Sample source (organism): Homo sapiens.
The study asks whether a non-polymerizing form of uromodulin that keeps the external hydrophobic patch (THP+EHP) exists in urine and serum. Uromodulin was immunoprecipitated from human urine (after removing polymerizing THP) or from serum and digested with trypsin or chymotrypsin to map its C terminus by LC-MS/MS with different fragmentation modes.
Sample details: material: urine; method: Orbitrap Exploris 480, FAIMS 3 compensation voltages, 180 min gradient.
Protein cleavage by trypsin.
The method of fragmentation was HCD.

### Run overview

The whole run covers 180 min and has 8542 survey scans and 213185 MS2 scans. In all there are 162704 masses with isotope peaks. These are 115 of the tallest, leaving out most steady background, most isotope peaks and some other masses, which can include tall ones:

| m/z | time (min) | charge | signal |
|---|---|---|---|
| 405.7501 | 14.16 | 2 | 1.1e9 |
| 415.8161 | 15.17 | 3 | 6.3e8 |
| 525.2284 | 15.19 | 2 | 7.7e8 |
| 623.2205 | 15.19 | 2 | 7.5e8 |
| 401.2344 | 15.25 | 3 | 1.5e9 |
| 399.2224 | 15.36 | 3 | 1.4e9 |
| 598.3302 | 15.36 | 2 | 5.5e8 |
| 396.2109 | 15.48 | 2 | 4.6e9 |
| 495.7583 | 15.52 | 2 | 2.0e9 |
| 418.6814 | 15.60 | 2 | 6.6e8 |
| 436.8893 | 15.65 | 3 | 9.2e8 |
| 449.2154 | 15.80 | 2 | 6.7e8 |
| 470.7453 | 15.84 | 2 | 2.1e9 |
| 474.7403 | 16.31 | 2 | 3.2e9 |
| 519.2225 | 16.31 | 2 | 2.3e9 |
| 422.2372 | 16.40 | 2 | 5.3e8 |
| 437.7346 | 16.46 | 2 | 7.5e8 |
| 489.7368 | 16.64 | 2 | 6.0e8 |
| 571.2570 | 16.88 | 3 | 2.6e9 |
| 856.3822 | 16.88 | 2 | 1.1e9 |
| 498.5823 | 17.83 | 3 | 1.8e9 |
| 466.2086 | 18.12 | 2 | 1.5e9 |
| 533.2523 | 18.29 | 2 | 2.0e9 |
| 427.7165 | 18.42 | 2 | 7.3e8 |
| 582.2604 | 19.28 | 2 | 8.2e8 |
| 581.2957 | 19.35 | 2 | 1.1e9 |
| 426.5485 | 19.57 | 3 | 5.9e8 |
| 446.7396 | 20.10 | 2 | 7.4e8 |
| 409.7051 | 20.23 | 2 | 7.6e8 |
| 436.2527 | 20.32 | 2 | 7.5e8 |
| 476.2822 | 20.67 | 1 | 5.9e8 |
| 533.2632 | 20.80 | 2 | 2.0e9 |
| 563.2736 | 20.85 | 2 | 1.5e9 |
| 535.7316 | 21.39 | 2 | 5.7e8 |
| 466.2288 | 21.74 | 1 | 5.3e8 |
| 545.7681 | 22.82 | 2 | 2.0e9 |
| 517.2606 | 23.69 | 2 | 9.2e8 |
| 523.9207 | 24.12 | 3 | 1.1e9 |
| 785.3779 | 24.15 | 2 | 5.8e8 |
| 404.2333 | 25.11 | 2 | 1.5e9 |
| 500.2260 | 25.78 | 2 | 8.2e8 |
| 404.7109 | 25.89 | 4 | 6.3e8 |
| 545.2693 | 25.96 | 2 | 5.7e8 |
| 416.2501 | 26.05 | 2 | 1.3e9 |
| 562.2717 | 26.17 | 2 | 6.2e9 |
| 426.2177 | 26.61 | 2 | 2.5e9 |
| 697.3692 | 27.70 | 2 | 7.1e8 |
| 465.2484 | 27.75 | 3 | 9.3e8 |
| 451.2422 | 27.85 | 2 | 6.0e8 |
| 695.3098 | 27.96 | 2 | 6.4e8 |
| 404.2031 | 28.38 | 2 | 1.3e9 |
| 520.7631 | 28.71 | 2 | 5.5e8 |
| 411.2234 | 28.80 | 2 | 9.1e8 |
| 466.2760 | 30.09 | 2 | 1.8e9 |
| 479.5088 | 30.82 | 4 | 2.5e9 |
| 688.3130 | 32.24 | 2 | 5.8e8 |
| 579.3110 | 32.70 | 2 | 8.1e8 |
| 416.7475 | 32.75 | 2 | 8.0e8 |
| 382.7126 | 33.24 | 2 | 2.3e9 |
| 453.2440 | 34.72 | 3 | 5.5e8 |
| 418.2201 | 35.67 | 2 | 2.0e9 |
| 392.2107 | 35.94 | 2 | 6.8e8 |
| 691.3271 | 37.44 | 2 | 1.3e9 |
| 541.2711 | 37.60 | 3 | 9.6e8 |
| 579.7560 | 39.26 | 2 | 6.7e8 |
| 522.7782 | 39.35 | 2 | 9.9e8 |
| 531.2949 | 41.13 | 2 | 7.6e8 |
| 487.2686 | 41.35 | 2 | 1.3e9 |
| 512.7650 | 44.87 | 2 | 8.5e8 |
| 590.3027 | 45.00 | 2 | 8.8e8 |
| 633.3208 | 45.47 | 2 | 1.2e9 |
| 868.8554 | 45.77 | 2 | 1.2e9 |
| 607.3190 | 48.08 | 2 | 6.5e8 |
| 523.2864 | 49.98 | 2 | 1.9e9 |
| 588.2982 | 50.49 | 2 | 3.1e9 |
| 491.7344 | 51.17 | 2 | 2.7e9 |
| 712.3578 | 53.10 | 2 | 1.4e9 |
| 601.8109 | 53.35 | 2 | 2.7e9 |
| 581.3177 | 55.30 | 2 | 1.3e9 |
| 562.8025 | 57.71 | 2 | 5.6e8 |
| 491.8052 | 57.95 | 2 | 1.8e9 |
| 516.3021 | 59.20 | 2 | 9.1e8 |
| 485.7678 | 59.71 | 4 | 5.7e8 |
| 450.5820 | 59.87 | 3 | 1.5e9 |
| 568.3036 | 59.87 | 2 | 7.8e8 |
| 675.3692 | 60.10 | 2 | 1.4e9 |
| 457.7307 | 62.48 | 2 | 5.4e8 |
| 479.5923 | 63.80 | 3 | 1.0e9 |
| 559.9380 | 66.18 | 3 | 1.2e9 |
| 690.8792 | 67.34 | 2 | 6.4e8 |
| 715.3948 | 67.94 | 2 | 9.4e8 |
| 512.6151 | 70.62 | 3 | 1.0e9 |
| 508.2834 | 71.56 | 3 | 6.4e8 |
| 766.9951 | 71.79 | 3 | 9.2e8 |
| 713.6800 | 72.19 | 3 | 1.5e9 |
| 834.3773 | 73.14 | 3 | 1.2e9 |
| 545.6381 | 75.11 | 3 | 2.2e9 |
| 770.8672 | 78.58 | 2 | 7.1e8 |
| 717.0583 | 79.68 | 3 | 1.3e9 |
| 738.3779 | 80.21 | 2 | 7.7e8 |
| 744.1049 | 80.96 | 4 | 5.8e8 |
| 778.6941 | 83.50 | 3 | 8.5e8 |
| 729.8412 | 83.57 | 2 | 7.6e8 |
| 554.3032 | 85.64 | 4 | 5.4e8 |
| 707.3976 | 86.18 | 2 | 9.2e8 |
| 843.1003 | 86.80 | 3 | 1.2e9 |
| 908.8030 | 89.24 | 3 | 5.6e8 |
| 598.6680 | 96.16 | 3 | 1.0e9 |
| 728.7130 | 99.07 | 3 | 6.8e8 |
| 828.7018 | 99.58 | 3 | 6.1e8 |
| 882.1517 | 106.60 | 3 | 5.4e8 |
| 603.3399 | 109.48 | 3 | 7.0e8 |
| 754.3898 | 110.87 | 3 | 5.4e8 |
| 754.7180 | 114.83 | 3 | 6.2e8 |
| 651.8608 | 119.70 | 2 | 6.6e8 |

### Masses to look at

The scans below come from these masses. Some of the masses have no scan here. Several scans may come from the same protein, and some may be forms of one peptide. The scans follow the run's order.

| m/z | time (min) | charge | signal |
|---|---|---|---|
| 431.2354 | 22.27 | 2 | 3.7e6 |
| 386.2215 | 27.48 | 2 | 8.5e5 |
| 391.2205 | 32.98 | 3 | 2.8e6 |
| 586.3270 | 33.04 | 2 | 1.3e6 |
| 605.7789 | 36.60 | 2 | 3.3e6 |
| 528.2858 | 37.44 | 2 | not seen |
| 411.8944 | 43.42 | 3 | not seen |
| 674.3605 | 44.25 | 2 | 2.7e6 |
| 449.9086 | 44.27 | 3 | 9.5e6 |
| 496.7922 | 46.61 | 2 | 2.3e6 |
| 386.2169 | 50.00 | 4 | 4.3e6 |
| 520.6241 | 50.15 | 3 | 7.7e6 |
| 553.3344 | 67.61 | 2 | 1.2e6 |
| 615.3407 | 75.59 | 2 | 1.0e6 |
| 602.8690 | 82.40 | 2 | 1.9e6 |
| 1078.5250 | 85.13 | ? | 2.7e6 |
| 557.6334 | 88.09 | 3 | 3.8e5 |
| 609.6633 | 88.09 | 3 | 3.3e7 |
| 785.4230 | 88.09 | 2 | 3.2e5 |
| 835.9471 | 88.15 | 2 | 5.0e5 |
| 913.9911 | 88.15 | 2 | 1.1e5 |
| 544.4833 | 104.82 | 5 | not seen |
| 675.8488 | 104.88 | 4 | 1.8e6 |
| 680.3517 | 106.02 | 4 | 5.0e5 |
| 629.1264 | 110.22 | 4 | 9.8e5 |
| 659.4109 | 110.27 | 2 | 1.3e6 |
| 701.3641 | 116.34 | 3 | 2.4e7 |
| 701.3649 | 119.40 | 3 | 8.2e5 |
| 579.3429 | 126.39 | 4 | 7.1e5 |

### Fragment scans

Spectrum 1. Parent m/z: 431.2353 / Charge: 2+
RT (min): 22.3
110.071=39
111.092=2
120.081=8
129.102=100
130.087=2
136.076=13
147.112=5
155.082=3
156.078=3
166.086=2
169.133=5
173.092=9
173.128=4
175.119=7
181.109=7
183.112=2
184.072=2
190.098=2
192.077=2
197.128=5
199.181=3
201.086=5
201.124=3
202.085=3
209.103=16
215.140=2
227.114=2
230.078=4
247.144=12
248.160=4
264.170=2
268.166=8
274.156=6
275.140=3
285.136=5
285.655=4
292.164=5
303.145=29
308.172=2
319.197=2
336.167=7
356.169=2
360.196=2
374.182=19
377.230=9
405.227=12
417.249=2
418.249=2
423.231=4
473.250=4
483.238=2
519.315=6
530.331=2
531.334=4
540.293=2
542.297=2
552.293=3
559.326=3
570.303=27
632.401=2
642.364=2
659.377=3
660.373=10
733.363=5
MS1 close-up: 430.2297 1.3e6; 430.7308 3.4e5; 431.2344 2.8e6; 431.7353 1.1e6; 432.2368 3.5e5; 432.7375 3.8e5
Plausible peptides:
1) KYPVAHF (secure, 99%)
From: Plasma protease C1 inhibitor (SERPING1, P05155)
Explained peaks: 110.071 (immonium H), 303.145 (y2), 570.303 (y5), 374.182 (y3), 136.076 (immonium Y), 405.227 (int. PVAH), 120.081 (immonium F), 268.166 (int. PVA), 274.156 (b2-H2O), 292.164 (b2), 733.363 (y6), 285.136 (y2-H2O), 473.250 (y4), 285.655 (y5++), 275.140 (b2-NH3), 559.326 (b5), 166.086 (y1), 542.297 (b5-NH3), 308.172 (int. VAH), 264.170 (a2), 356.169 (y3-H2O)

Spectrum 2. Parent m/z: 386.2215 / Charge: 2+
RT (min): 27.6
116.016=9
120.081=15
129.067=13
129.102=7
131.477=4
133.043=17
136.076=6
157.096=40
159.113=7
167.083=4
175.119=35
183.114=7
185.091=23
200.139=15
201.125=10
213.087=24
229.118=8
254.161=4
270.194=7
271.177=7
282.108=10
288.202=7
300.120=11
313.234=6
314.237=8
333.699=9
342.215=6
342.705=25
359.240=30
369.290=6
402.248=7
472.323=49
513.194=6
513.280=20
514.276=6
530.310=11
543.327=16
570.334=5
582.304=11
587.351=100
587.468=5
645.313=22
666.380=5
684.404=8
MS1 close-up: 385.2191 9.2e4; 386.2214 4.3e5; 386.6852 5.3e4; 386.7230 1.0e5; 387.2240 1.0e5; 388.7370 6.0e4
Plausible peptides:
1) SPDLAIR (secure, 99%)
From: Plasma protease C1 inhibitor (SERPING1, P05155)
Explained peaks: 587.351 (y5), 472.323 (y4), 157.096 (a2), 175.119 (y1), 359.240 (y3), 342.705 (y6++), 213.087 (int. PD), 185.091 (b2), 300.120 (b3), 201.125 (int. DL-CO), 282.108 (b3-H2O), 333.699 (y6-H2O++), 229.118 (int. DL), 684.404 (y6), 271.177 (y2-NH3), 270.194 (y2-H2O), 288.202 (y2), 342.215 (y3-NH3), 167.083 (b2-H2O)

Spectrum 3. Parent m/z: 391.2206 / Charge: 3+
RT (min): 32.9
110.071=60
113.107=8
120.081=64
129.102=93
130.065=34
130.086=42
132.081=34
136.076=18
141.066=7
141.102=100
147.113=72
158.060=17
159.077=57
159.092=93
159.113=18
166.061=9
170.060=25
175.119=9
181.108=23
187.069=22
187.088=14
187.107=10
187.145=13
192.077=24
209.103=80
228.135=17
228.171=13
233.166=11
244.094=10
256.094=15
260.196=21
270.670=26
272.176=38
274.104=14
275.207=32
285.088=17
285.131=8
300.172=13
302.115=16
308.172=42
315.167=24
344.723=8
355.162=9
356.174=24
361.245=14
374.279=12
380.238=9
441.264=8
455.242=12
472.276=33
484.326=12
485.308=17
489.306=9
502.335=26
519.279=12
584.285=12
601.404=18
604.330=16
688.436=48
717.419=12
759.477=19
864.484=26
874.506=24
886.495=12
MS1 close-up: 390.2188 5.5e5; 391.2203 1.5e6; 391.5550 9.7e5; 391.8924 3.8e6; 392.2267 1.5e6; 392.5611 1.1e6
Plausible peptides:
1) VAHFIDQTLK (secure, 99%)
From: Plasma protease C1 inhibitor (SERPING1, P05155)
Explained peaks: 129.102 (y1-H2O), 147.113 (y1), 120.081 (immonium F), 110.071 (immonium H), 130.086 (y1-NH3), 308.172 (b3), 472.276 (y4-NH3), 864.484 (y7), 356.174 (int. AHF), 260.196 (y2), 604.330 (y5), 361.245 (y3), 455.242 (b4), 717.419 (y6), 489.306 (y4)

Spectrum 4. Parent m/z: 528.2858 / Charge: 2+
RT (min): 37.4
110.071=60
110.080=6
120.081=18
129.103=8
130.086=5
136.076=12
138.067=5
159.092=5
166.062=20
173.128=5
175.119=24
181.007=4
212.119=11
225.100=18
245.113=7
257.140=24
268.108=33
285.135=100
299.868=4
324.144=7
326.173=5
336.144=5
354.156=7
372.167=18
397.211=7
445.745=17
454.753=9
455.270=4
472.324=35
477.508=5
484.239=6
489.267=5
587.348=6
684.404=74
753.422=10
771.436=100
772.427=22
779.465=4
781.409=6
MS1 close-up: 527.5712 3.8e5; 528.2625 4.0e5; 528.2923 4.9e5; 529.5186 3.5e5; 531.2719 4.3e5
Against scan 2, this peptide measures about 284.13 Da heavier. Shared peaks include scan 2's y1, y4, y5 and y6.
Plausible peptides:
1) FHSPDLAIR (secure, 99%)
From: Plasma protease C1 inhibitor (SERPING1, P05155)
Explained peaks: 771.436 (y7), 285.135 (b2), 684.404 (y6), 110.071 (immonium H), 472.324 (y4), 257.140 (a2), 175.119 (y1), 120.081 (immonium F), 372.167 (b3), 225.100 (int. HS), 445.745 (y8-H2O++), 753.422 (y7-H2O), 454.753 (y8++), 354.156 (b3-H2O), 397.211 (int. PDLA), 587.348 (y5), 326.173 (int. PDL)

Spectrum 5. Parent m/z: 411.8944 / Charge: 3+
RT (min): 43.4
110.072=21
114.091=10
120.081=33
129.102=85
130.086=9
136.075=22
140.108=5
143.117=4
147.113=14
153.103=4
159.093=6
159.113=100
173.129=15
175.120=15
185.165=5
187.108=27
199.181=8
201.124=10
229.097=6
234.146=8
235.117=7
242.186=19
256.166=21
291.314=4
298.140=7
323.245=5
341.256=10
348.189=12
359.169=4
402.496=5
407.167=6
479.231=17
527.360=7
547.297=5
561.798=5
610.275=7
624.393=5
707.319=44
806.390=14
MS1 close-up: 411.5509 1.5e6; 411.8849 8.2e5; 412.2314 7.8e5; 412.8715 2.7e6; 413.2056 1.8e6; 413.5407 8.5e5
Plausible peptides:
1) SVIKVPMMNSK (secure, 99%)
From: Plasma protease C1 inhibitor (SERPING1, P05155)
Explained peaks: 159.113 (a2), 129.102 (y1-H2O), 707.319 (y6), 187.108 (b2), 242.186 (int. IK), 479.231 (y4), 806.390 (y7), 147.113 (y1), 348.189 (y3), 341.256 (int. VIK), 130.086 (y1-NH3), 234.146 (y2), 527.360 (b5), 610.275 (y5)

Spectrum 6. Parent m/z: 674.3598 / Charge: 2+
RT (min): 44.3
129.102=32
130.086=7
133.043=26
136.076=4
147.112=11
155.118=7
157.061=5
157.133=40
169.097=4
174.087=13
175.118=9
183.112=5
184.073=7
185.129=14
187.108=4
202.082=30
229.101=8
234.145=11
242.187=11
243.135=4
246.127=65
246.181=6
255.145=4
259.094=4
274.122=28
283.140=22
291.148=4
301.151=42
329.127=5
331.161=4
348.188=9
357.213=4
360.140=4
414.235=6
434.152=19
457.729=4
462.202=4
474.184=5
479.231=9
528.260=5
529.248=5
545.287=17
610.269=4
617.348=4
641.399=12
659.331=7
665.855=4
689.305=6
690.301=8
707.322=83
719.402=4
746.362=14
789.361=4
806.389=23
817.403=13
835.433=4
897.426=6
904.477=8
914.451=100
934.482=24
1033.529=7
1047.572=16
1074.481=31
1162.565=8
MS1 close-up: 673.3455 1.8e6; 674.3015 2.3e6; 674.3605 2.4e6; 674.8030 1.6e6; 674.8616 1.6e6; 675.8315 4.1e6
Against scan 5, the neutral mass is about 114.04 Da heavier. Recurring here: that scan's y1, y2, y3, y4, y5, y6 and y7. Shifted by that mass: that scan's b2 to 301.151 (b3 here), b5 to 641.399 (b6 here).
Plausible peptides:
1) NSVIKVPMMNSK (secure, 99%)
From: Plasma protease C1 inhibitor (SERPING1, P05155)
Explained peaks: 707.322 (y6), 301.151 (b3), 129.102 (y1-H2O), 202.082 (b2), 934.482 (y8), 806.389 (y7), 283.140 (b3-H2O), 1047.572 (y9), 174.087 (a2), 641.399 (b6), 234.145 (y2), 147.112 (y1), 348.188 (y3), 479.231 (y4), 690.301 (y6-NH3), 184.073 (b2-H2O), 130.086 (y1-NH3), 414.235 (b4), 689.305 (y6-H2O), 474.184 (int. PMMN), 331.161 (y3-NH3), 360.140 (int. PMM), 610.269 (y5), 789.361 (y7-NH3), 462.202 (y4-NH3)
Apparently also in the isolation window: C[Carbamidomethyl]LC[Carbamidomethyl]PASNPLC[Carbamidomethyl]R, 2+, precursor 674.30. Ions: 175.118 (y1), 274.122 (b2), 434.152 (b3), 545.287 (y4), 659.331 (y5), 746.362 (y6), 817.403 (y7), 914.451 (y8), 1074.481 (y9)

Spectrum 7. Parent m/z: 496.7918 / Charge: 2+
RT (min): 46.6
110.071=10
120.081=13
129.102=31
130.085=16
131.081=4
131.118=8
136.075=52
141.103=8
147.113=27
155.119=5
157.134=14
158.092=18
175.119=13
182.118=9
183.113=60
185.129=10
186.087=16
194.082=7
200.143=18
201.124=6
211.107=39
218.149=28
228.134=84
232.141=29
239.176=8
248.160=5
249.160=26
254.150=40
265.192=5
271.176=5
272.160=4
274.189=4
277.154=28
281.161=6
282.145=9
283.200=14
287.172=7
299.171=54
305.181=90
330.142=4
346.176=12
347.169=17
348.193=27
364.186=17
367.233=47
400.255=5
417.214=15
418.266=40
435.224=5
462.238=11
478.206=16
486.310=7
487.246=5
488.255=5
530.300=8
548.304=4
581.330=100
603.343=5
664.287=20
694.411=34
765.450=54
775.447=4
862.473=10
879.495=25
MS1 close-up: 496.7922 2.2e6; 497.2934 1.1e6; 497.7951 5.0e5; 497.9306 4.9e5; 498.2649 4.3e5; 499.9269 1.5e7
Plausible peptides:
1) LNAIYLSAK (secure, 99%)
From: Plasma protease C1 inhibitor (SERPING1, P05155)
Explained peaks: 581.330 (y5), 305.181 (y3), 228.134 (b2), 299.171 (b3), 765.450 (y7), 136.075 (immonium Y), 254.150 (int. LSA-H2O), 418.266 (y4), 211.107 (b2-NH3), 694.411 (y6), 129.102 (y1-H2O), 277.154 (int. IY), 218.149 (y2), 348.193 (int. AIY), 147.113 (y1), 249.160 (int. IY-CO), 879.495 (y8), 158.092 (int. NA-CO), 364.186 (int. YLS), 186.087 (int. NA), 130.085 (y1-NH3), 157.134 (int. AI-CO), 346.176 (int. YLS-H2O), 462.238 (int. NAIY), 185.129 (int. AI), 862.473 (y8-NH3), 282.145 (b3-NH3), 287.172 (y3-H2O), 201.124 (y2-NH3), 281.161 (b3-H2O), 435.224 (int. YLSA), 400.255 (y4-H2O), 271.176 (a3), 272.160 (int. LSA)

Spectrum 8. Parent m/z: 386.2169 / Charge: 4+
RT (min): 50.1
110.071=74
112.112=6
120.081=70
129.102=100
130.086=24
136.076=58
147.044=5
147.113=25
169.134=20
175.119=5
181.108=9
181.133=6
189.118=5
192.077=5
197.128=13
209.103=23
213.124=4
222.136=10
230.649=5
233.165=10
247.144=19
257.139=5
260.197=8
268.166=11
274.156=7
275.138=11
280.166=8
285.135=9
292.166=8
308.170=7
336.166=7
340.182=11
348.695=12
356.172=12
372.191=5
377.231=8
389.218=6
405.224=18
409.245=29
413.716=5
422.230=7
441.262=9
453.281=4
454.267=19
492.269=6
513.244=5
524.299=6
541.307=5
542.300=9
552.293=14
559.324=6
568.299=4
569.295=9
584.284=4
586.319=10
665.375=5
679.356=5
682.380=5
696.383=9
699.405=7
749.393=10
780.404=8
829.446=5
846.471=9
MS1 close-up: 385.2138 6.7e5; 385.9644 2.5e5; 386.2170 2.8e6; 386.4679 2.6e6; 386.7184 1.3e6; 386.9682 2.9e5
Against scan 1, this peptide measures about 680.38 Da heavier. Recurring here: scan 1's b2 and b5. Shifted by that mass: that scan's y1 to 846.471 (y7 here).
Plausible peptides:
1) KYPVAHFIDQT[Dehydrated]LK (probable, 85%)
From: Plasma protease C1 inhibitor (SERPING1, P05155)
Explained peaks: 129.102 (y1-H2O), 110.071 (immonium H), 120.081 (immonium F), 136.076 (immonium Y), 147.113 (y1), 130.086 (y1-NH3), 209.103 (int. AH), 169.134 (int. PV-CO), 454.267 (y4-NH3), 405.224 (int. PVAH), 552.293 (int. PVAHF), 197.128 (int. PV), 356.172 (int. AHF), 348.695 (b6++), 275.138 (b2-NH3), 268.166 (int. PVA), 340.182 (b6-NH3++), 586.319 (y5), 569.295 (y5-NH3), 542.300 (b5-NH3), 846.471 (y7), 696.383 (b6), 285.135 (int. HF), 181.108 (int. AH-CO), 260.197 (y2), 280.166 (b5++), 292.166 (b2), 699.405 (y6), 274.156 (b2-H2O), 422.230 (b7++), 308.170 (int. VAH), 559.324 (b5), 389.218 (b3), 492.269 (y8++), 829.446 (y7-NH3), 679.356 (b6-NH3), 665.375 (int. PVAHFI), 513.244 (int. HFID), 372.191 (b3-NH3), 682.380 (y6-NH3), 413.716 (b7-NH3++), 257.139 (int. HF-CO), 453.281 (y4-H2O)

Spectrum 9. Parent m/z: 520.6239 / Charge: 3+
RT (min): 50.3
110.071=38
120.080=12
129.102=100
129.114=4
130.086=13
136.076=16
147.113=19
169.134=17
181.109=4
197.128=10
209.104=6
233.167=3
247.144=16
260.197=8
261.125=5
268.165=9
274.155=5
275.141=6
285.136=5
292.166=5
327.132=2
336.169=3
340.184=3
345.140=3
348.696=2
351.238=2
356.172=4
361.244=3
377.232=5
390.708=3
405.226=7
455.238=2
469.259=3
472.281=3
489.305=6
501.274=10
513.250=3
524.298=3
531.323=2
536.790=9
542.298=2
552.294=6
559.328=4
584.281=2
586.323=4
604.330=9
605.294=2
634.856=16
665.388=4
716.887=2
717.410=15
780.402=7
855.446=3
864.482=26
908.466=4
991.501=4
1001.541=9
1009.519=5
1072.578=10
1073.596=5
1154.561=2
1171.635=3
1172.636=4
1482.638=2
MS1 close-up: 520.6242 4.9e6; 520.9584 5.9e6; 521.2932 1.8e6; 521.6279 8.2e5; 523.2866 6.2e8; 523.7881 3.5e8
Compared with scan 8, the neutral mass is about 18.01 Da heavier. Recurring here: that scan's b2, b5, b6++, y1 and y2. Shifted by that mass, divided by the ion's charge: scan 8's y5 to 604.330, y6 to 717.410, y7 to 864.482, y8++ to 501.274.
Plausible peptides:
1) KYPVAHFIDQTLK (secure, 99%)
From: Plasma protease C1 inhibitor (SERPING1, P05155)
Explained peaks: 129.102 (y1-H2O), 110.071 (immonium H), 864.482 (y7), 147.113 (y1), 169.134 (int. PV-CO), 634.856 (y11++), 136.076 (immonium Y), 717.410 (y6), 130.086 (y1-NH3), 120.080 (immonium F), 197.128 (int. PV), 1072.578 (y9), 501.274 (y8++), 268.165 (int. PVA), 536.790 (y9++), 1001.541 (y8), 604.330 (y5), 260.197 (y2), 405.226 (int. PVAH), 209.104 (int. AH), 275.141 (b2-NH3), 552.294 (int. PVAHF), 489.305 (y4), 292.166 (b2), 274.155 (b2-H2O), 261.125 (int. YP), 285.136 (int. HF), 181.109 (int. AH-CO), 586.323 (y10++), 559.328 (b5), 1172.636 (y10 iso1), 356.172 (int. AHF), 472.281 (y4-NH3), 361.244 (y3), 1171.635 (y10), 345.140 (int. DQT), 340.184 (b6-NH3++), 469.259 (int. AHFI), 455.238 (int. VAHF), 542.298 (b5-NH3), 327.132 (int. DQT-H2O), 348.696 (b6++)

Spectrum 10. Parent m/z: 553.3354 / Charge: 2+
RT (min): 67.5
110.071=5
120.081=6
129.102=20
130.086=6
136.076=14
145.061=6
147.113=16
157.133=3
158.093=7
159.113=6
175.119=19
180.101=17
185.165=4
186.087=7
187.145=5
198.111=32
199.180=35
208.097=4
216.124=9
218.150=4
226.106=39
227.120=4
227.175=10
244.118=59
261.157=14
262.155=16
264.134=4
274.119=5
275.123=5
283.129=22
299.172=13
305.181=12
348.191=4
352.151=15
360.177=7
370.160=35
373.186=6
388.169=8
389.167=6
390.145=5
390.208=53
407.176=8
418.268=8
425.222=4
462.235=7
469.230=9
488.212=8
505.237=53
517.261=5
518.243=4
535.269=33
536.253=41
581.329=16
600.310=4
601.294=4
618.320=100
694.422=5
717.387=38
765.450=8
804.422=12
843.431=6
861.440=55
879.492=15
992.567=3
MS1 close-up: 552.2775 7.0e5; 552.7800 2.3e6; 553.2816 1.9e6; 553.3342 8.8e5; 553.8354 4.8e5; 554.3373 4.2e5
Compared with scan 7, this peptide measures about 113.09 Da heavier. Shared peaks include scan 7's y1, y2, y3, y4, y5, y7 and y8.
Plausible peptides:
1) LLNAIYLSAK (secure, 99%)
From: Plasma protease C1 inhibitor (SERPING1, P05155)
Explained peaks: 199.180 (a2), 129.102 (y1-H2O), 581.329 (y5), 147.113 (y1), 879.492 (y8), 136.076 (immonium Y), 305.181 (y3), 227.175 (b2), 765.450 (y7), 418.268 (y4), 130.086 (y1-NH3), 218.150 (y2), 992.567 (y9)

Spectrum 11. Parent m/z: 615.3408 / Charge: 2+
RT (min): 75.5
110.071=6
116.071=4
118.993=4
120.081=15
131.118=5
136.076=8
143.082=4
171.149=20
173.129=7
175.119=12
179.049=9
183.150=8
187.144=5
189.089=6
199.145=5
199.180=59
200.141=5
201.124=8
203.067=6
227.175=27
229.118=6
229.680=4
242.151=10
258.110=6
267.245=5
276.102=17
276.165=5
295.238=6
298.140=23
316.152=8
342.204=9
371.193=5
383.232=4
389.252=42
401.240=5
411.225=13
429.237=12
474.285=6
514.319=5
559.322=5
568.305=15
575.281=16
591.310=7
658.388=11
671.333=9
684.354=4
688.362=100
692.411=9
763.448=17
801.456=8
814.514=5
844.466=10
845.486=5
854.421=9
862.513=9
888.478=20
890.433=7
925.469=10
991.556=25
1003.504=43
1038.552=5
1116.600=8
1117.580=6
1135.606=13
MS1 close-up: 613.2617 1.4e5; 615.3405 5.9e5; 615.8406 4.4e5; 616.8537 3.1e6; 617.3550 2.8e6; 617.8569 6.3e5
Plausible peptides:
1) LLDSLPSDTRL (secure, 99%)
From: Plasma protease C1 inhibitor (SERPING1, P05155)
Explained peaks: 688.362 (y6), 199.180 (a2), 1003.504 (y9), 389.252 (y3), 227.175 (b2), 298.140 (int. LDS-H2O), 888.478 (y8), 411.225 (b4-H2O), 429.237 (b4), 342.204 (b3), 671.333 (y6-NH3), 201.124 (int. SL), 316.152 (int. LDS), 801.456 (y7), 1116.600 (y10), 173.129 (int. SL-CO), 591.310 (y5), 229.118 (int. LD), 203.067 (int. DS), 401.240 (a4)

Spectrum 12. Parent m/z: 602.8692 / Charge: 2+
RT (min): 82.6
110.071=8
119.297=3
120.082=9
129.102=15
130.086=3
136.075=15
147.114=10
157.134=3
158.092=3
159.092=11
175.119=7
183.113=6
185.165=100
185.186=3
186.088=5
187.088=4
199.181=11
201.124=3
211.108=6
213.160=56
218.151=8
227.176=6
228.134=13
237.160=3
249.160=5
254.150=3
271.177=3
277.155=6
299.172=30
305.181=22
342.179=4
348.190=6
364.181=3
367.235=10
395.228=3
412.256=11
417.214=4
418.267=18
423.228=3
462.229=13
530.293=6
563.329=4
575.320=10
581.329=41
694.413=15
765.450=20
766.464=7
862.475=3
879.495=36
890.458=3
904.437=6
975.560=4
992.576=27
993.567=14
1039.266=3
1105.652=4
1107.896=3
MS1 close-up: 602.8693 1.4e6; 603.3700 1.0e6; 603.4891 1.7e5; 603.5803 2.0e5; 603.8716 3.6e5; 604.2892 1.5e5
Compared with scan 10, the neutral mass is about 99.07 Da heavier. Shared peaks include scan 10's y1, y2, y3, y4, y5, y7, y8 and y9.
Plausible peptides:
1) VLLNAIYLSAK (secure, 99%)
From: Plasma protease C1 inhibitor (SERPING1, P05155)
Explained peaks: 185.165 (a2), 213.160 (b2), 581.329 (y5), 879.495 (y8), 299.172 (int. LNA), 992.576 (y9), 305.181 (y3), 765.450 (y7), 418.267 (y4), 129.102 (y1-H2O), 694.413 (y6), 136.075 (immonium Y), 228.134 (int. LN), 412.256 (int. LLNA), 199.181 (int. LL-CO), 147.114 (y1), 218.151 (y2), 277.155 (int. IY), 227.176 (int. LL), 348.190 (int. AIY), 249.160 (int. IY-CO), 186.088 (int. NA), 975.560 (y9-NH3), 1105.652 (y10), 158.092 (int. NA-CO), 201.124 (y2-NH3), 862.475 (y8-NH3), 130.086 (y1-NH3)

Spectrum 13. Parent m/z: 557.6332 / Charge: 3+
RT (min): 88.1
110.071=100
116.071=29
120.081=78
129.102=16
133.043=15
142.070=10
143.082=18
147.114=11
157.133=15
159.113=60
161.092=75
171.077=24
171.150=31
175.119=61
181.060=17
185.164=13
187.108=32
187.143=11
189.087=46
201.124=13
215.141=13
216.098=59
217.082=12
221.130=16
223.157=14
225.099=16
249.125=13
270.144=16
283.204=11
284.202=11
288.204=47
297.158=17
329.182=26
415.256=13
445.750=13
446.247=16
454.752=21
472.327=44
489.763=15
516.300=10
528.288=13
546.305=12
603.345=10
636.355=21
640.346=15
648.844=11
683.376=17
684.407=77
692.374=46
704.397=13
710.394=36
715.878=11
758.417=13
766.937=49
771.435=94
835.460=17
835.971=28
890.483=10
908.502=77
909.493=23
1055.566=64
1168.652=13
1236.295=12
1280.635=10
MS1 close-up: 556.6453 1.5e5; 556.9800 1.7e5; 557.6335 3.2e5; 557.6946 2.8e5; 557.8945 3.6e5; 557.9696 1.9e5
Relative to scan 4, the neutral mass is about 615.32 Da heavier. The peaks in common include that scan's y1, y4, y6, y7 and y8++.
Plausible peptides:
1) TSVSQIFHSPDLAIR (secure, 99%)
From: Plasma protease C1 inhibitor (SERPING1, P05155)
Explained peaks: 110.071 (immonium H), 771.435 (y7), 120.081 (immonium F), 684.407 (y6), 908.502 (y8), 161.092 (a2), 1055.566 (y9), 175.119 (y1), 159.113 (int. SV-CO), 216.098 (int. SQ), 288.204 (y2), 692.374 (y12++), 189.087 (b2), 472.327 (y4), 187.108 (int. SV), 329.182 (int. SQI), 171.077 (b2-H2O), 454.752 (y8++), 683.376 (y12-H2O++), 270.144 (b3-H2O), 225.099 (int. HS), 640.346 (y11-NH3++), 528.288 (y9++), 1168.652 (y10), 445.750 (y8-H2O++), 890.483 (y8-H2O)

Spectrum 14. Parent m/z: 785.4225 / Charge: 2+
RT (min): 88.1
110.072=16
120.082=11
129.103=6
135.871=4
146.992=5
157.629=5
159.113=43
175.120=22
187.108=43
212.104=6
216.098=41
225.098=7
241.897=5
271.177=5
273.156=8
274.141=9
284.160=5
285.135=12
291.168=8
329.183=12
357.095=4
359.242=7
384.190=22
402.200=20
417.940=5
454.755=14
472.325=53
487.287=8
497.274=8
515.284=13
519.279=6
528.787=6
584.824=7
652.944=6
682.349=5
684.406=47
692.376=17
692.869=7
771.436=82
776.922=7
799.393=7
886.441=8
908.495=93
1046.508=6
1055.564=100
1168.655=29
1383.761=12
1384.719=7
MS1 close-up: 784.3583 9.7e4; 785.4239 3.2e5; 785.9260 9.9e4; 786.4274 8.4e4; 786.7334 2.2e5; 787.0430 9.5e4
Relative to scan 13, this peptide measures about 101.05 Da lighter. The two peak together, so the shorter may have broken off the longer in the ion source. Shared peaks include scan 13's y4, y6, y7, y8, y8++, y9, y10 and y12++.
Plausible peptides:
1) SVSQIFHSPDLAIR (secure, 99%)
From: Plasma protease C1 inhibitor (SERPING1, P05155)
Explained peaks: 1055.564 (y9), 908.495 (y8), 771.436 (y7), 472.325 (y4), 684.406 (y6), 159.113 (a2), 187.108 (b2), 216.098 (int. SQ), 1168.655 (y10), 175.120 (y1), 384.190 (b4-H2O), 402.200 (b4), 692.376 (y12++), 110.072 (immonium H), 454.755 (y8++), 515.284 (b5), 329.183 (int. SQI), 285.135 (int. FH), 1383.761 (y12), 120.082 (immonium F), 274.141 (b3), 886.441 (b8), 497.274 (b5-H2O), 487.287 (a5), 359.242 (y3), 225.098 (int. HS), 776.922 (precursor-NH3++), 584.824 (y10++), 519.279 (y9-H2O++), 271.177 (y2-NH3)

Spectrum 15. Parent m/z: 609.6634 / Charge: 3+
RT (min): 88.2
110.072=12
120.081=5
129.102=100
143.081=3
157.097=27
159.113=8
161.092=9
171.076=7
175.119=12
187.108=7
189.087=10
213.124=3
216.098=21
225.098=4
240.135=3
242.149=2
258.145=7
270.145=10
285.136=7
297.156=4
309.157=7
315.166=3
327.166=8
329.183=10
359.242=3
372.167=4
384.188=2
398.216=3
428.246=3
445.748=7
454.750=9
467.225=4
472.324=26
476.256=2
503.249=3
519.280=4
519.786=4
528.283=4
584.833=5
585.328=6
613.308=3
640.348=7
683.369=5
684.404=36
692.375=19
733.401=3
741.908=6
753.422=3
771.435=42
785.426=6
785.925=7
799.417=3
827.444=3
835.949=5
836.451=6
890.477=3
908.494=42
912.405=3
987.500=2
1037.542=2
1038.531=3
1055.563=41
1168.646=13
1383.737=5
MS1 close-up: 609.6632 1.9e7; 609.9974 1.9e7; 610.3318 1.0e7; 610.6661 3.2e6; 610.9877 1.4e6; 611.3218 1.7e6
Compared with scan 13, this peptide measures about 156.09 Da heavier. The two peak together, so the shorter may have broken off the longer in the ion source. The peaks in common include that scan's y6, y7, y8, y8++, y9, y9++, y10 and y12++.
Plausible peptides:
1) GVTSVSQIFHSPDLAIR (secure, 99%)
From: Plasma protease C1 inhibitor (SERPING1, P05155)
Explained peaks: 129.102 (a2), 771.435 (y7), 908.494 (y8), 1055.563 (y9), 684.404 (y6), 157.097 (b2), 472.324 (y4), 216.098 (int. SQ), 692.375 (y12++), 1168.646 (y10), 175.119 (y1), 110.072 (immonium H), 329.183 (int. SQI), 189.087 (int. TS), 161.092 (int. TS-CO), 454.750 (y8++), 159.113 (int. SV-CO), 327.166 (b4-H2O), 285.136 (int. FH), 171.076 (int. TS-H2O), 187.108 (int. SV), 785.925 (y14++ iso1), 445.748 (y8-H2O++), 258.145 (b3), 640.348 (y11-NH3++), 785.426 (y14++), 836.451 (y15++ iso1), 741.908 (y13++), 120.081 (immonium F), 683.369 (y12-H2O++), 1383.737 (y12), 584.833 (y10++), 835.949 (y15++), 225.098 (int. HS), 519.786 (y9-H2O++ iso1), 372.167 (int. FHS), 528.283 (y9++), 297.156 (int. VSQ-H2O), 519.280 (y9-H2O++), 240.135 (b3-H2O), 315.166 (int. VSQ), 733.401 (y13-NH3++), 398.216 (int. IFH), 753.422 (y7-H2O), 890.477 (y8-H2O), 1038.531 (b10-H2O), 359.242 (y3), 1037.542 (y9-H2O), 242.149 (int. QI)

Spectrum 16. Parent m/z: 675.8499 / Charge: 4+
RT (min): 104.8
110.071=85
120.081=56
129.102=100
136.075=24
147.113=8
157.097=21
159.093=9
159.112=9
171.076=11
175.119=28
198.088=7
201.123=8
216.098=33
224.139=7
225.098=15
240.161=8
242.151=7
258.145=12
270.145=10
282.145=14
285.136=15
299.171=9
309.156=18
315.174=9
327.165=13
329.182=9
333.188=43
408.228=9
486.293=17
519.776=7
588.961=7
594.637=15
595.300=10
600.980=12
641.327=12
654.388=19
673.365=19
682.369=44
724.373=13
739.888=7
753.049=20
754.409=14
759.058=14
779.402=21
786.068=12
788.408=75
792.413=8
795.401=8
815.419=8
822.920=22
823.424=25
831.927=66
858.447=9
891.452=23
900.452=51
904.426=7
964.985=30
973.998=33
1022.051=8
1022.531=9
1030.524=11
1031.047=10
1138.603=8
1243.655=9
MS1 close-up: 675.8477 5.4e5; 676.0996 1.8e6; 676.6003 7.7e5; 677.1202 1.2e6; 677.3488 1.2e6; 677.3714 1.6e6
Plausible peptides:
1) GVTSVSQIFHSPDLAIRDTFVN[Ammonia-loss]ASR (outside chance, 35%)
From: Plasma protease C1 inhibitor (SERPING1, P05155), if the peptide is right
Explained peaks: 129.102 (a2), 110.071 (immonium H), 120.081 (immonium F), 333.188 (y3), 216.098 (int. SQ), 964.985 (y17++), 175.119 (y1), 823.424 (y15++ iso1), 891.452 (y16++), 822.920 (y15++), 779.402 (y14++), 157.097 (b2), 753.049 (y20+++), 673.365 (y12++), 594.637 (y16+++), 225.098 (int. HS), 285.136 (int. FH), 754.409 (b8-H2O), 327.165 (b4-H2O), 641.327 (b7-H2O), 786.068 (y21+++), 258.145 (b3), 329.182 (int. SQI), 315.174 (y3-H2O), 201.123 (int. VT), 519.776 (b10-H2O++), 242.151 (int. QI), 198.088 (int. SQ-H2O)

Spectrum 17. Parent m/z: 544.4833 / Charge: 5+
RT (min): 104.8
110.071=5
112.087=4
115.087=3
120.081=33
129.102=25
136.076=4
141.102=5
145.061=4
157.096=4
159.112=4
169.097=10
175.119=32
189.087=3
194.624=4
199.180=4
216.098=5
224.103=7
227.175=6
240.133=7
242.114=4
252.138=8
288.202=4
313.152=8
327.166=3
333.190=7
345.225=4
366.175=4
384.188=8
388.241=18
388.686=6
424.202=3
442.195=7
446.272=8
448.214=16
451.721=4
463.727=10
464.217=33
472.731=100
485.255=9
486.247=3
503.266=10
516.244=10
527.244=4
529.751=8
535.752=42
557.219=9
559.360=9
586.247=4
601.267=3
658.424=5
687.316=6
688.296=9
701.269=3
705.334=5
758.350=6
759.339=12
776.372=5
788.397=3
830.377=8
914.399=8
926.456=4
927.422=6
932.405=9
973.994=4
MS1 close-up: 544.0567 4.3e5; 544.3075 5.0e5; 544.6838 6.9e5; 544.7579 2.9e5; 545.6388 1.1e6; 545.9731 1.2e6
Compared with scan 15, this peptide measures about 891.41 Da heavier. The peaks in common include scan 15's b2 and y1. Moved by the same mass, divided by the ion's charge: scan 15's y9++ to 973.994 (y17++ here).
Plausible peptides:
1) GVTSVSQIFHSPDLAIRDTFVN[Deamidated]ASR (favoured, 75%)
From: Plasma protease C1 inhibitor (SERPING1, P05155), if the peptide is right
Explained peaks: 120.081 (immonium F), 175.119 (y1), 129.102 (a2), 448.214 (y4), 333.190 (y3), 240.133 (b3-H2O), 216.098 (y4-NH3++), 110.071 (immonium H), 112.087 (immonium R-NH3), 973.994 (y17++), 157.096 (b2), 327.166 (b4-H2O), 788.397 (y14++)

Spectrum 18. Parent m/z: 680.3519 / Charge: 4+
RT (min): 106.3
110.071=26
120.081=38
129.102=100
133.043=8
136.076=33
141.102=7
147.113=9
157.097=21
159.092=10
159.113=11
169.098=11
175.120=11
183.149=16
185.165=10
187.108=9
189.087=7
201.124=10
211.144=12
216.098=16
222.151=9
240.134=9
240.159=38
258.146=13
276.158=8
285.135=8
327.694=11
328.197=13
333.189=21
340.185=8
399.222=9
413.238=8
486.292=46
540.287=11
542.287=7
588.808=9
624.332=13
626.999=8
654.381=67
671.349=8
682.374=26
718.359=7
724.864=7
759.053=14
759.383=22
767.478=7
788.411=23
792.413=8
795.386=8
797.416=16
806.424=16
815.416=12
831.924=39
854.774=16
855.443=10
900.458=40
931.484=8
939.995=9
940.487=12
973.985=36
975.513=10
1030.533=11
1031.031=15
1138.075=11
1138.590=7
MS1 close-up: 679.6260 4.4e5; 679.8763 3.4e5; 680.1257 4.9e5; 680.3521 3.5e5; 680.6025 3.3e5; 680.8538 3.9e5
Relative to scan 15, this peptide measures about 891.41 Da heavier. Recurring here: scan 15's b2, b3 and y1. Moved by the same mass, divided by the ion's charge: that scan's y8++ to 900.458 (y16++ here), y9++ to 973.985 (y17++ here), y10++ to 1030.533 (y18++ here), y12++ to 1138.075 (y20++ here).
Plausible peptides:
1) GVTSVSQIFHSPDLAIRDTFVN[Deamidated]ASR (probable, 90%)
From: Plasma protease C1 inhibitor (SERPING1, P05155)
Explained peaks: 129.102 (a2), 900.458 (y16++), 831.924 (y15++), 120.081 (immonium F), 973.985 (y17++), 682.374 (y12++), 110.071 (immonium H), 788.411 (y14++), 759.383 (y20+++ iso1), 333.189 (y3), 157.097 (b2), 216.098 (y4-NH3++), 854.774 (y23+++), 1031.031 (y18++ iso1), 759.053 (y20+++), 258.146 (b3), 169.098 (int. SV-H2O), 1138.075 (y20++), 175.120 (y1), 159.113 (int. SV-CO), 1030.533 (y18++), 201.124 (int. VT), 240.134 (b3-H2O), 187.108 (int. SV), 413.238 (int. DLAI), 285.135 (int. FH), 189.087 (int. TS)

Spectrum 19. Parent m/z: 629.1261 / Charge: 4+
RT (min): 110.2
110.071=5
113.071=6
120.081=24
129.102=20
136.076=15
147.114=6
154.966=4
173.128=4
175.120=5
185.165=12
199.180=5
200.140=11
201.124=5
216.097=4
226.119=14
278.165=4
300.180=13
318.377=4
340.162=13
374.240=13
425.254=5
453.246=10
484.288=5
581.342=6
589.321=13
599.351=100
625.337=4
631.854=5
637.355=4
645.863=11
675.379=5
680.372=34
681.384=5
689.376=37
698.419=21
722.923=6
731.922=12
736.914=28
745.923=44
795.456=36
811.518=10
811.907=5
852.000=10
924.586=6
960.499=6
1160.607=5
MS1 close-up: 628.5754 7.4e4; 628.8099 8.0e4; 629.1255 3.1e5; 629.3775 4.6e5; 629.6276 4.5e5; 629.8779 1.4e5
Plausible peptides:
1) AKVGQLQLSHN[Deamidated]LSLVILVPQNLK (favoured, 65%)
2) AKVGQLQ[Deamidated]LSHNLSLVILVPQNLK (outside chance, 30%)
From: Plasma protease C1 inhibitor (SERPING1, P05155)
Explained peaks (best match): 599.351 (y5), 745.923 (b14++), 689.376 (b13++), 795.456 (b15++), 680.372 (b13-H2O++), 736.914 (b14-H2O++), 698.419 (y6), 129.102 (y1-H2O), 226.119 (int. PQ), 589.321 (b11++), 374.240 (y3), 340.162 (int. PQN), 300.180 (y5++), 645.863 (b12++), 200.140 (b2), 453.246 (int. PQNL), 852.000 (b16++), 811.518 (y7), 147.114 (y1), 924.586 (y8), 681.384 (y6-NH3), 1160.607 (b11-NH3), 110.071 (immonium H), 484.288 (b5), 201.124 (int. LS), 637.355 (b12-NH3++), 173.128 (int. LS-CO)

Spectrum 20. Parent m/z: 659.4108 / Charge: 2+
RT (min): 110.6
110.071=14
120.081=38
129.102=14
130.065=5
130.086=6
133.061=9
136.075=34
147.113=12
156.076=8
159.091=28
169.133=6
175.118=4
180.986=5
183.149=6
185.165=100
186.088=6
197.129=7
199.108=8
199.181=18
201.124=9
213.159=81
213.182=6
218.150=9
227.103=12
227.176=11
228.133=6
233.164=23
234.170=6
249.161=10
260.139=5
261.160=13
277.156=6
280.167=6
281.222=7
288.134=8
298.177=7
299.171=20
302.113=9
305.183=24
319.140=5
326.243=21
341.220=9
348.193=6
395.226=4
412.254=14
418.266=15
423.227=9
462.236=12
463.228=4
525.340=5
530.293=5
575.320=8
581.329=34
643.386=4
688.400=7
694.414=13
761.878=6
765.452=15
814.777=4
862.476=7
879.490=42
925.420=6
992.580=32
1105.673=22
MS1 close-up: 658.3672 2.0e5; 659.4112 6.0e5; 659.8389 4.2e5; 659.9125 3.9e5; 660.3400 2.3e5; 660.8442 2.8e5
Compared with scan 12, this peptide measures about 113.08 Da heavier. The peaks in common include scan 12's y3, y4, y5, y6, y7, y8, y9 and y10. Moved by the same mass: scan 12's b2 to 326.243 (b3 here).
Plausible peptides:
1) LVLLNAIYLSAK (secure, 99%)
From: Plasma protease C1 inhibitor (SERPING1, P05155)
Explained peaks: 185.165 (a2), 213.159 (b2), 879.490 (y8), 136.075 (immonium Y), 581.329 (y5), 992.580 (y9), 305.183 (y3), 1105.673 (y10), 326.243 (b3), 299.171 (int. LNA), 199.181 (int. LL-CO), 418.266 (y4), 765.452 (y7), 412.254 (int. LLNA), 129.102 (y1-H2O), 694.414 (y6), 462.236 (int. NAIY), 147.113 (y1), 227.176 (int. LL), 249.161 (int. IY-CO), 201.124 (y2-NH3), 218.150 (y2), 341.220 (int. LLN), 862.476 (y8-NH3), 186.088 (int. NA), 130.086 (y1-NH3), 277.156 (int. IY), 348.193 (int. AIY), 228.133 (int. LN)

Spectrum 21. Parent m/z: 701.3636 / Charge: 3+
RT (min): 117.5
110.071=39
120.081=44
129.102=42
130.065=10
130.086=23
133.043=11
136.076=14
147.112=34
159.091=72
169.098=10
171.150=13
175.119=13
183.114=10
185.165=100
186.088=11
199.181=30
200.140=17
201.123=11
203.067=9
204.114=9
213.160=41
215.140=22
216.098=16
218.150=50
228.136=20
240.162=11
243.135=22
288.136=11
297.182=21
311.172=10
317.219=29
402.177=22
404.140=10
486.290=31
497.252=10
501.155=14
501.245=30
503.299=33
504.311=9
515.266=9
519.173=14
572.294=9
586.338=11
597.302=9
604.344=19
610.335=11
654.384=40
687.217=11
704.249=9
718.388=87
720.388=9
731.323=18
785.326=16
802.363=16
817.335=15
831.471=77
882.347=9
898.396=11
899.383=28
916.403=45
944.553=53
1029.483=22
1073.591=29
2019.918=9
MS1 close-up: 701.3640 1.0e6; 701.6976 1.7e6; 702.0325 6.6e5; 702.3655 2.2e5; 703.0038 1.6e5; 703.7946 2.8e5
Plausible peptides:
1) VLSN[Deamidated]NSDANLELINTWVAK (uncertain, 50%)
2) VLSNN[Deamidated]SDANLELINTWVAK (uncertain, 40%)
From: Plasma protease C1 inhibitor (SERPING1, P05155)
Explained peaks (best match): 185.165 (a2), 718.388 (y6), 831.471 (y7), 159.091 (immonium W), 944.553 (y8), 218.150 (y2), 916.403 (b9), 129.102 (y1-H2O), 213.160 (b2), 147.112 (y1), 503.299 (y4), 501.245 (int. NTWV), 1073.591 (y9), 317.219 (y3), 899.383 (b9-NH3), 130.086 (y1-NH3), 1029.483 (b10), 215.140 (int. LE-CO), 402.177 (int. NTW), 243.135 (int. LE), 228.136 (int. NL), 604.344 (y5), 731.323 (b7), 200.140 (y2-H2O), 802.363 (b8), 785.326 (b8-NH3), 216.098 (int. NT), 201.123 (y2-NH3), 288.136 (int. TW), 898.396 (b9-H2O), 586.338 (y5-H2O), 186.088 (int. AN), 404.140 (int. SN[Deamidated]NS), 203.067 (int. SN[Deamidated])

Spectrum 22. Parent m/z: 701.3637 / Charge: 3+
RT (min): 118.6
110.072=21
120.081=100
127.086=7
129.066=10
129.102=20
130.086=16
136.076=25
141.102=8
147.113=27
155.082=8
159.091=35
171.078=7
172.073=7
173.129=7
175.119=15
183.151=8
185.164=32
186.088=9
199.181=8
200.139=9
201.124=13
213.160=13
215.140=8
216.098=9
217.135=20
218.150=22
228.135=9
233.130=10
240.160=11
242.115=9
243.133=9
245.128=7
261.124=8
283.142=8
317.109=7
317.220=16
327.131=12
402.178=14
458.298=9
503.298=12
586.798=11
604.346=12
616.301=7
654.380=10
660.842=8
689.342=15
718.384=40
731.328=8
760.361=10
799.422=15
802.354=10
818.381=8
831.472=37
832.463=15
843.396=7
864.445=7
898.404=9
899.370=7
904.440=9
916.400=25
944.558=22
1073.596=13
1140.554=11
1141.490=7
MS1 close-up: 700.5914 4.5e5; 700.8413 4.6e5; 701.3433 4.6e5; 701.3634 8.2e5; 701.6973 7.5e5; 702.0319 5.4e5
Plausible peptides:
1) VLSN[Deamidated]NSDANLELINTWVAK (uncertain, 50%)
2) VLSNN[Deamidated]SDANLELINTWVAK (uncertain, 45%)
From: Plasma protease C1 inhibitor (SERPING1, P05155)
Explained peaks (best match): 718.384 (y6), 831.472 (y7), 159.091 (immonium W), 185.164 (a2), 147.113 (y1), 916.400 (b9), 944.558 (y8), 218.150 (y2), 129.102 (y1-H2O), 130.086 (y1-NH3), 317.220 (y3), 402.178 (int. NTW), 201.124 (y2-NH3), 1073.596 (y9), 213.160 (b2), 503.298 (y4), 604.346 (y5), 802.354 (b8), 216.098 (int. NT), 200.139 (y2-H2O), 228.135 (int. NL), 186.088 (int. AN), 243.133 (int. LE), 731.328 (b7), 215.140 (int. LE-CO), 899.370 (b9-NH3), 1141.490 (b11-NH3), 616.301 (b6), 317.109 (int. SN[Deamidated]N)

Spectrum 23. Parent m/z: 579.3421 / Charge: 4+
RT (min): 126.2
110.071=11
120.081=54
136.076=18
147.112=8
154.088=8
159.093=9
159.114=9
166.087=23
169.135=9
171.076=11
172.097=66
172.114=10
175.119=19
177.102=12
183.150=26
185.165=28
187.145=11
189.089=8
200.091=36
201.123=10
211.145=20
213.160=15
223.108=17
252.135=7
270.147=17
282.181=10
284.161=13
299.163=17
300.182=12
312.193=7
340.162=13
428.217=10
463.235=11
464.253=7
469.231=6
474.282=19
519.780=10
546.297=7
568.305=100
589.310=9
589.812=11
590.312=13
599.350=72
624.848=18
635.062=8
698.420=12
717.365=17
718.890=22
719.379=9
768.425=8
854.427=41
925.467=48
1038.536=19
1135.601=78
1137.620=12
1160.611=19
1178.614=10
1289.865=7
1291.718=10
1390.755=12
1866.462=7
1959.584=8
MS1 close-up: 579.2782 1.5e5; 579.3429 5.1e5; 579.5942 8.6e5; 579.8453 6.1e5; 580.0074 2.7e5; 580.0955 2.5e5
Plausible peptides:
1) VGQLQLSHN[Deamidated]LSLVILVPQNLK (uncertain, 50%)
2) VGQLQ[Deamidated]LSHNLSLVILVPQNLK (outside chance, 20%)
3) VGQ[Deamidated]LQLSHNLSLVILVPQNLK (outside chance, 10%)
From: Plasma protease C1 inhibitor (SERPING1, P05155), if the peptide is right
Explained peaks (best match): 599.350 (y5), 1160.611 (b11-H2O), 590.312 (b11++ iso1), 1390.755 (b13), 300.182 (y5++), 698.420 (y6), 589.812 (b11++), 110.071 (immonium H), 1178.614 (b11), 1291.718 (b12), 147.112 (y1), 546.297 (b10++)

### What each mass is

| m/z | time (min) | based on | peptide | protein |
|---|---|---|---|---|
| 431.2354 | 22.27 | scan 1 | KYPVAHF | SERPING1 |
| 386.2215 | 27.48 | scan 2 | SPDLAIR | SERPING1 |
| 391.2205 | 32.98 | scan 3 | VAHFIDQTLK | SERPING1 |
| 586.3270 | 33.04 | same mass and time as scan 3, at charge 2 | VAHFIDQTLK | SERPING1 |
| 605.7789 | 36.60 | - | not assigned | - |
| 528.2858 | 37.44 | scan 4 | FHSPDLAIR | SERPING1 |
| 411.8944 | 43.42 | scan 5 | SVIKVPMMNSK | SERPING1 |
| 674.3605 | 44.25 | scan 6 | NSVIKVPMMNSK | SERPING1 |
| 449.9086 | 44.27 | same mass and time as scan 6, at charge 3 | NSVIKVPMMNSK | SERPING1 |
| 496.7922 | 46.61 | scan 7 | LNAIYLSAK | SERPING1 |
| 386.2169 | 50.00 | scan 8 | KYPVAHFIDQT[Dehydrated]LK | SERPING1 |
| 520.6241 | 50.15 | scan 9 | KYPVAHFIDQTLK | SERPING1 |
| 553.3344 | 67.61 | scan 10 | LLNAIYLSAK | SERPING1 |
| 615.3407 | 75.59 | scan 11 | LLDSLPSDTRL | SERPING1 |
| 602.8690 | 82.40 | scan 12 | VLLNAIYLSAK | SERPING1 |
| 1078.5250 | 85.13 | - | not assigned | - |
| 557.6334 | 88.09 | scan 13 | TSVSQIFHSPDLAIR | SERPING1 |
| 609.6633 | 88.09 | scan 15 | GVTSVSQIFHSPDLAIR | SERPING1 |
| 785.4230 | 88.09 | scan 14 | SVSQIFHSPDLAIR | SERPING1 |
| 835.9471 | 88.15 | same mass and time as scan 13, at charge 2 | TSVSQIFHSPDLAIR | SERPING1 |
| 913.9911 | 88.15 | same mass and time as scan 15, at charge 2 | GVTSVSQIFHSPDLAIR | SERPING1 |
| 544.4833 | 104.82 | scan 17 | GVTSVSQIFHSPDLAIRDTFVN[Deamidated]ASR (uncertain) | SERPING1, if the peptide is right |
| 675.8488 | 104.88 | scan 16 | GVTSVSQIFHSPDLAIRDTFVN[Ammonia-loss]ASR (only a guess) | SERPING1, if the peptide is right |
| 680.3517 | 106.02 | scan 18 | GVTSVSQIFHSPDLAIRDTFVN[Deamidated]ASR | SERPING1 |
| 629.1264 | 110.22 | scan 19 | AKVGQLQLSHN[Deamidated]LSLVILVPQNLK (site uncertain) | SERPING1 |
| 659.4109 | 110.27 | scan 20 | LVLLNAIYLSAK | SERPING1 |
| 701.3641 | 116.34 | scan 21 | VLSN[Deamidated]NSDANLELINTWVAK (site uncertain) | SERPING1 |
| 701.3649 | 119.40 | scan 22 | VLSN[Deamidated]NSDANLELINTWVAK (site uncertain) | SERPING1 |
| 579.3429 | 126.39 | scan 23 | VGQLQLSHN[Deamidated]LSLVILVPQNLK (only a guess) | SERPING1, if the peptide is right |

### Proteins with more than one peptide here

- Scans 1, 2, 3, 4, 5, 6, 7, 8, 9, 10, 11, 12, 13, 14, 15, 18, 19, 20, 21 and 22: 18 peptides of Plasma protease C1 inhibitor (SERPING1, P05155). These scans cover residues 217-241, 250-268, 277-298 and 317-364 of its 500 residues. Scans 16, 17 and 23 may belong here too.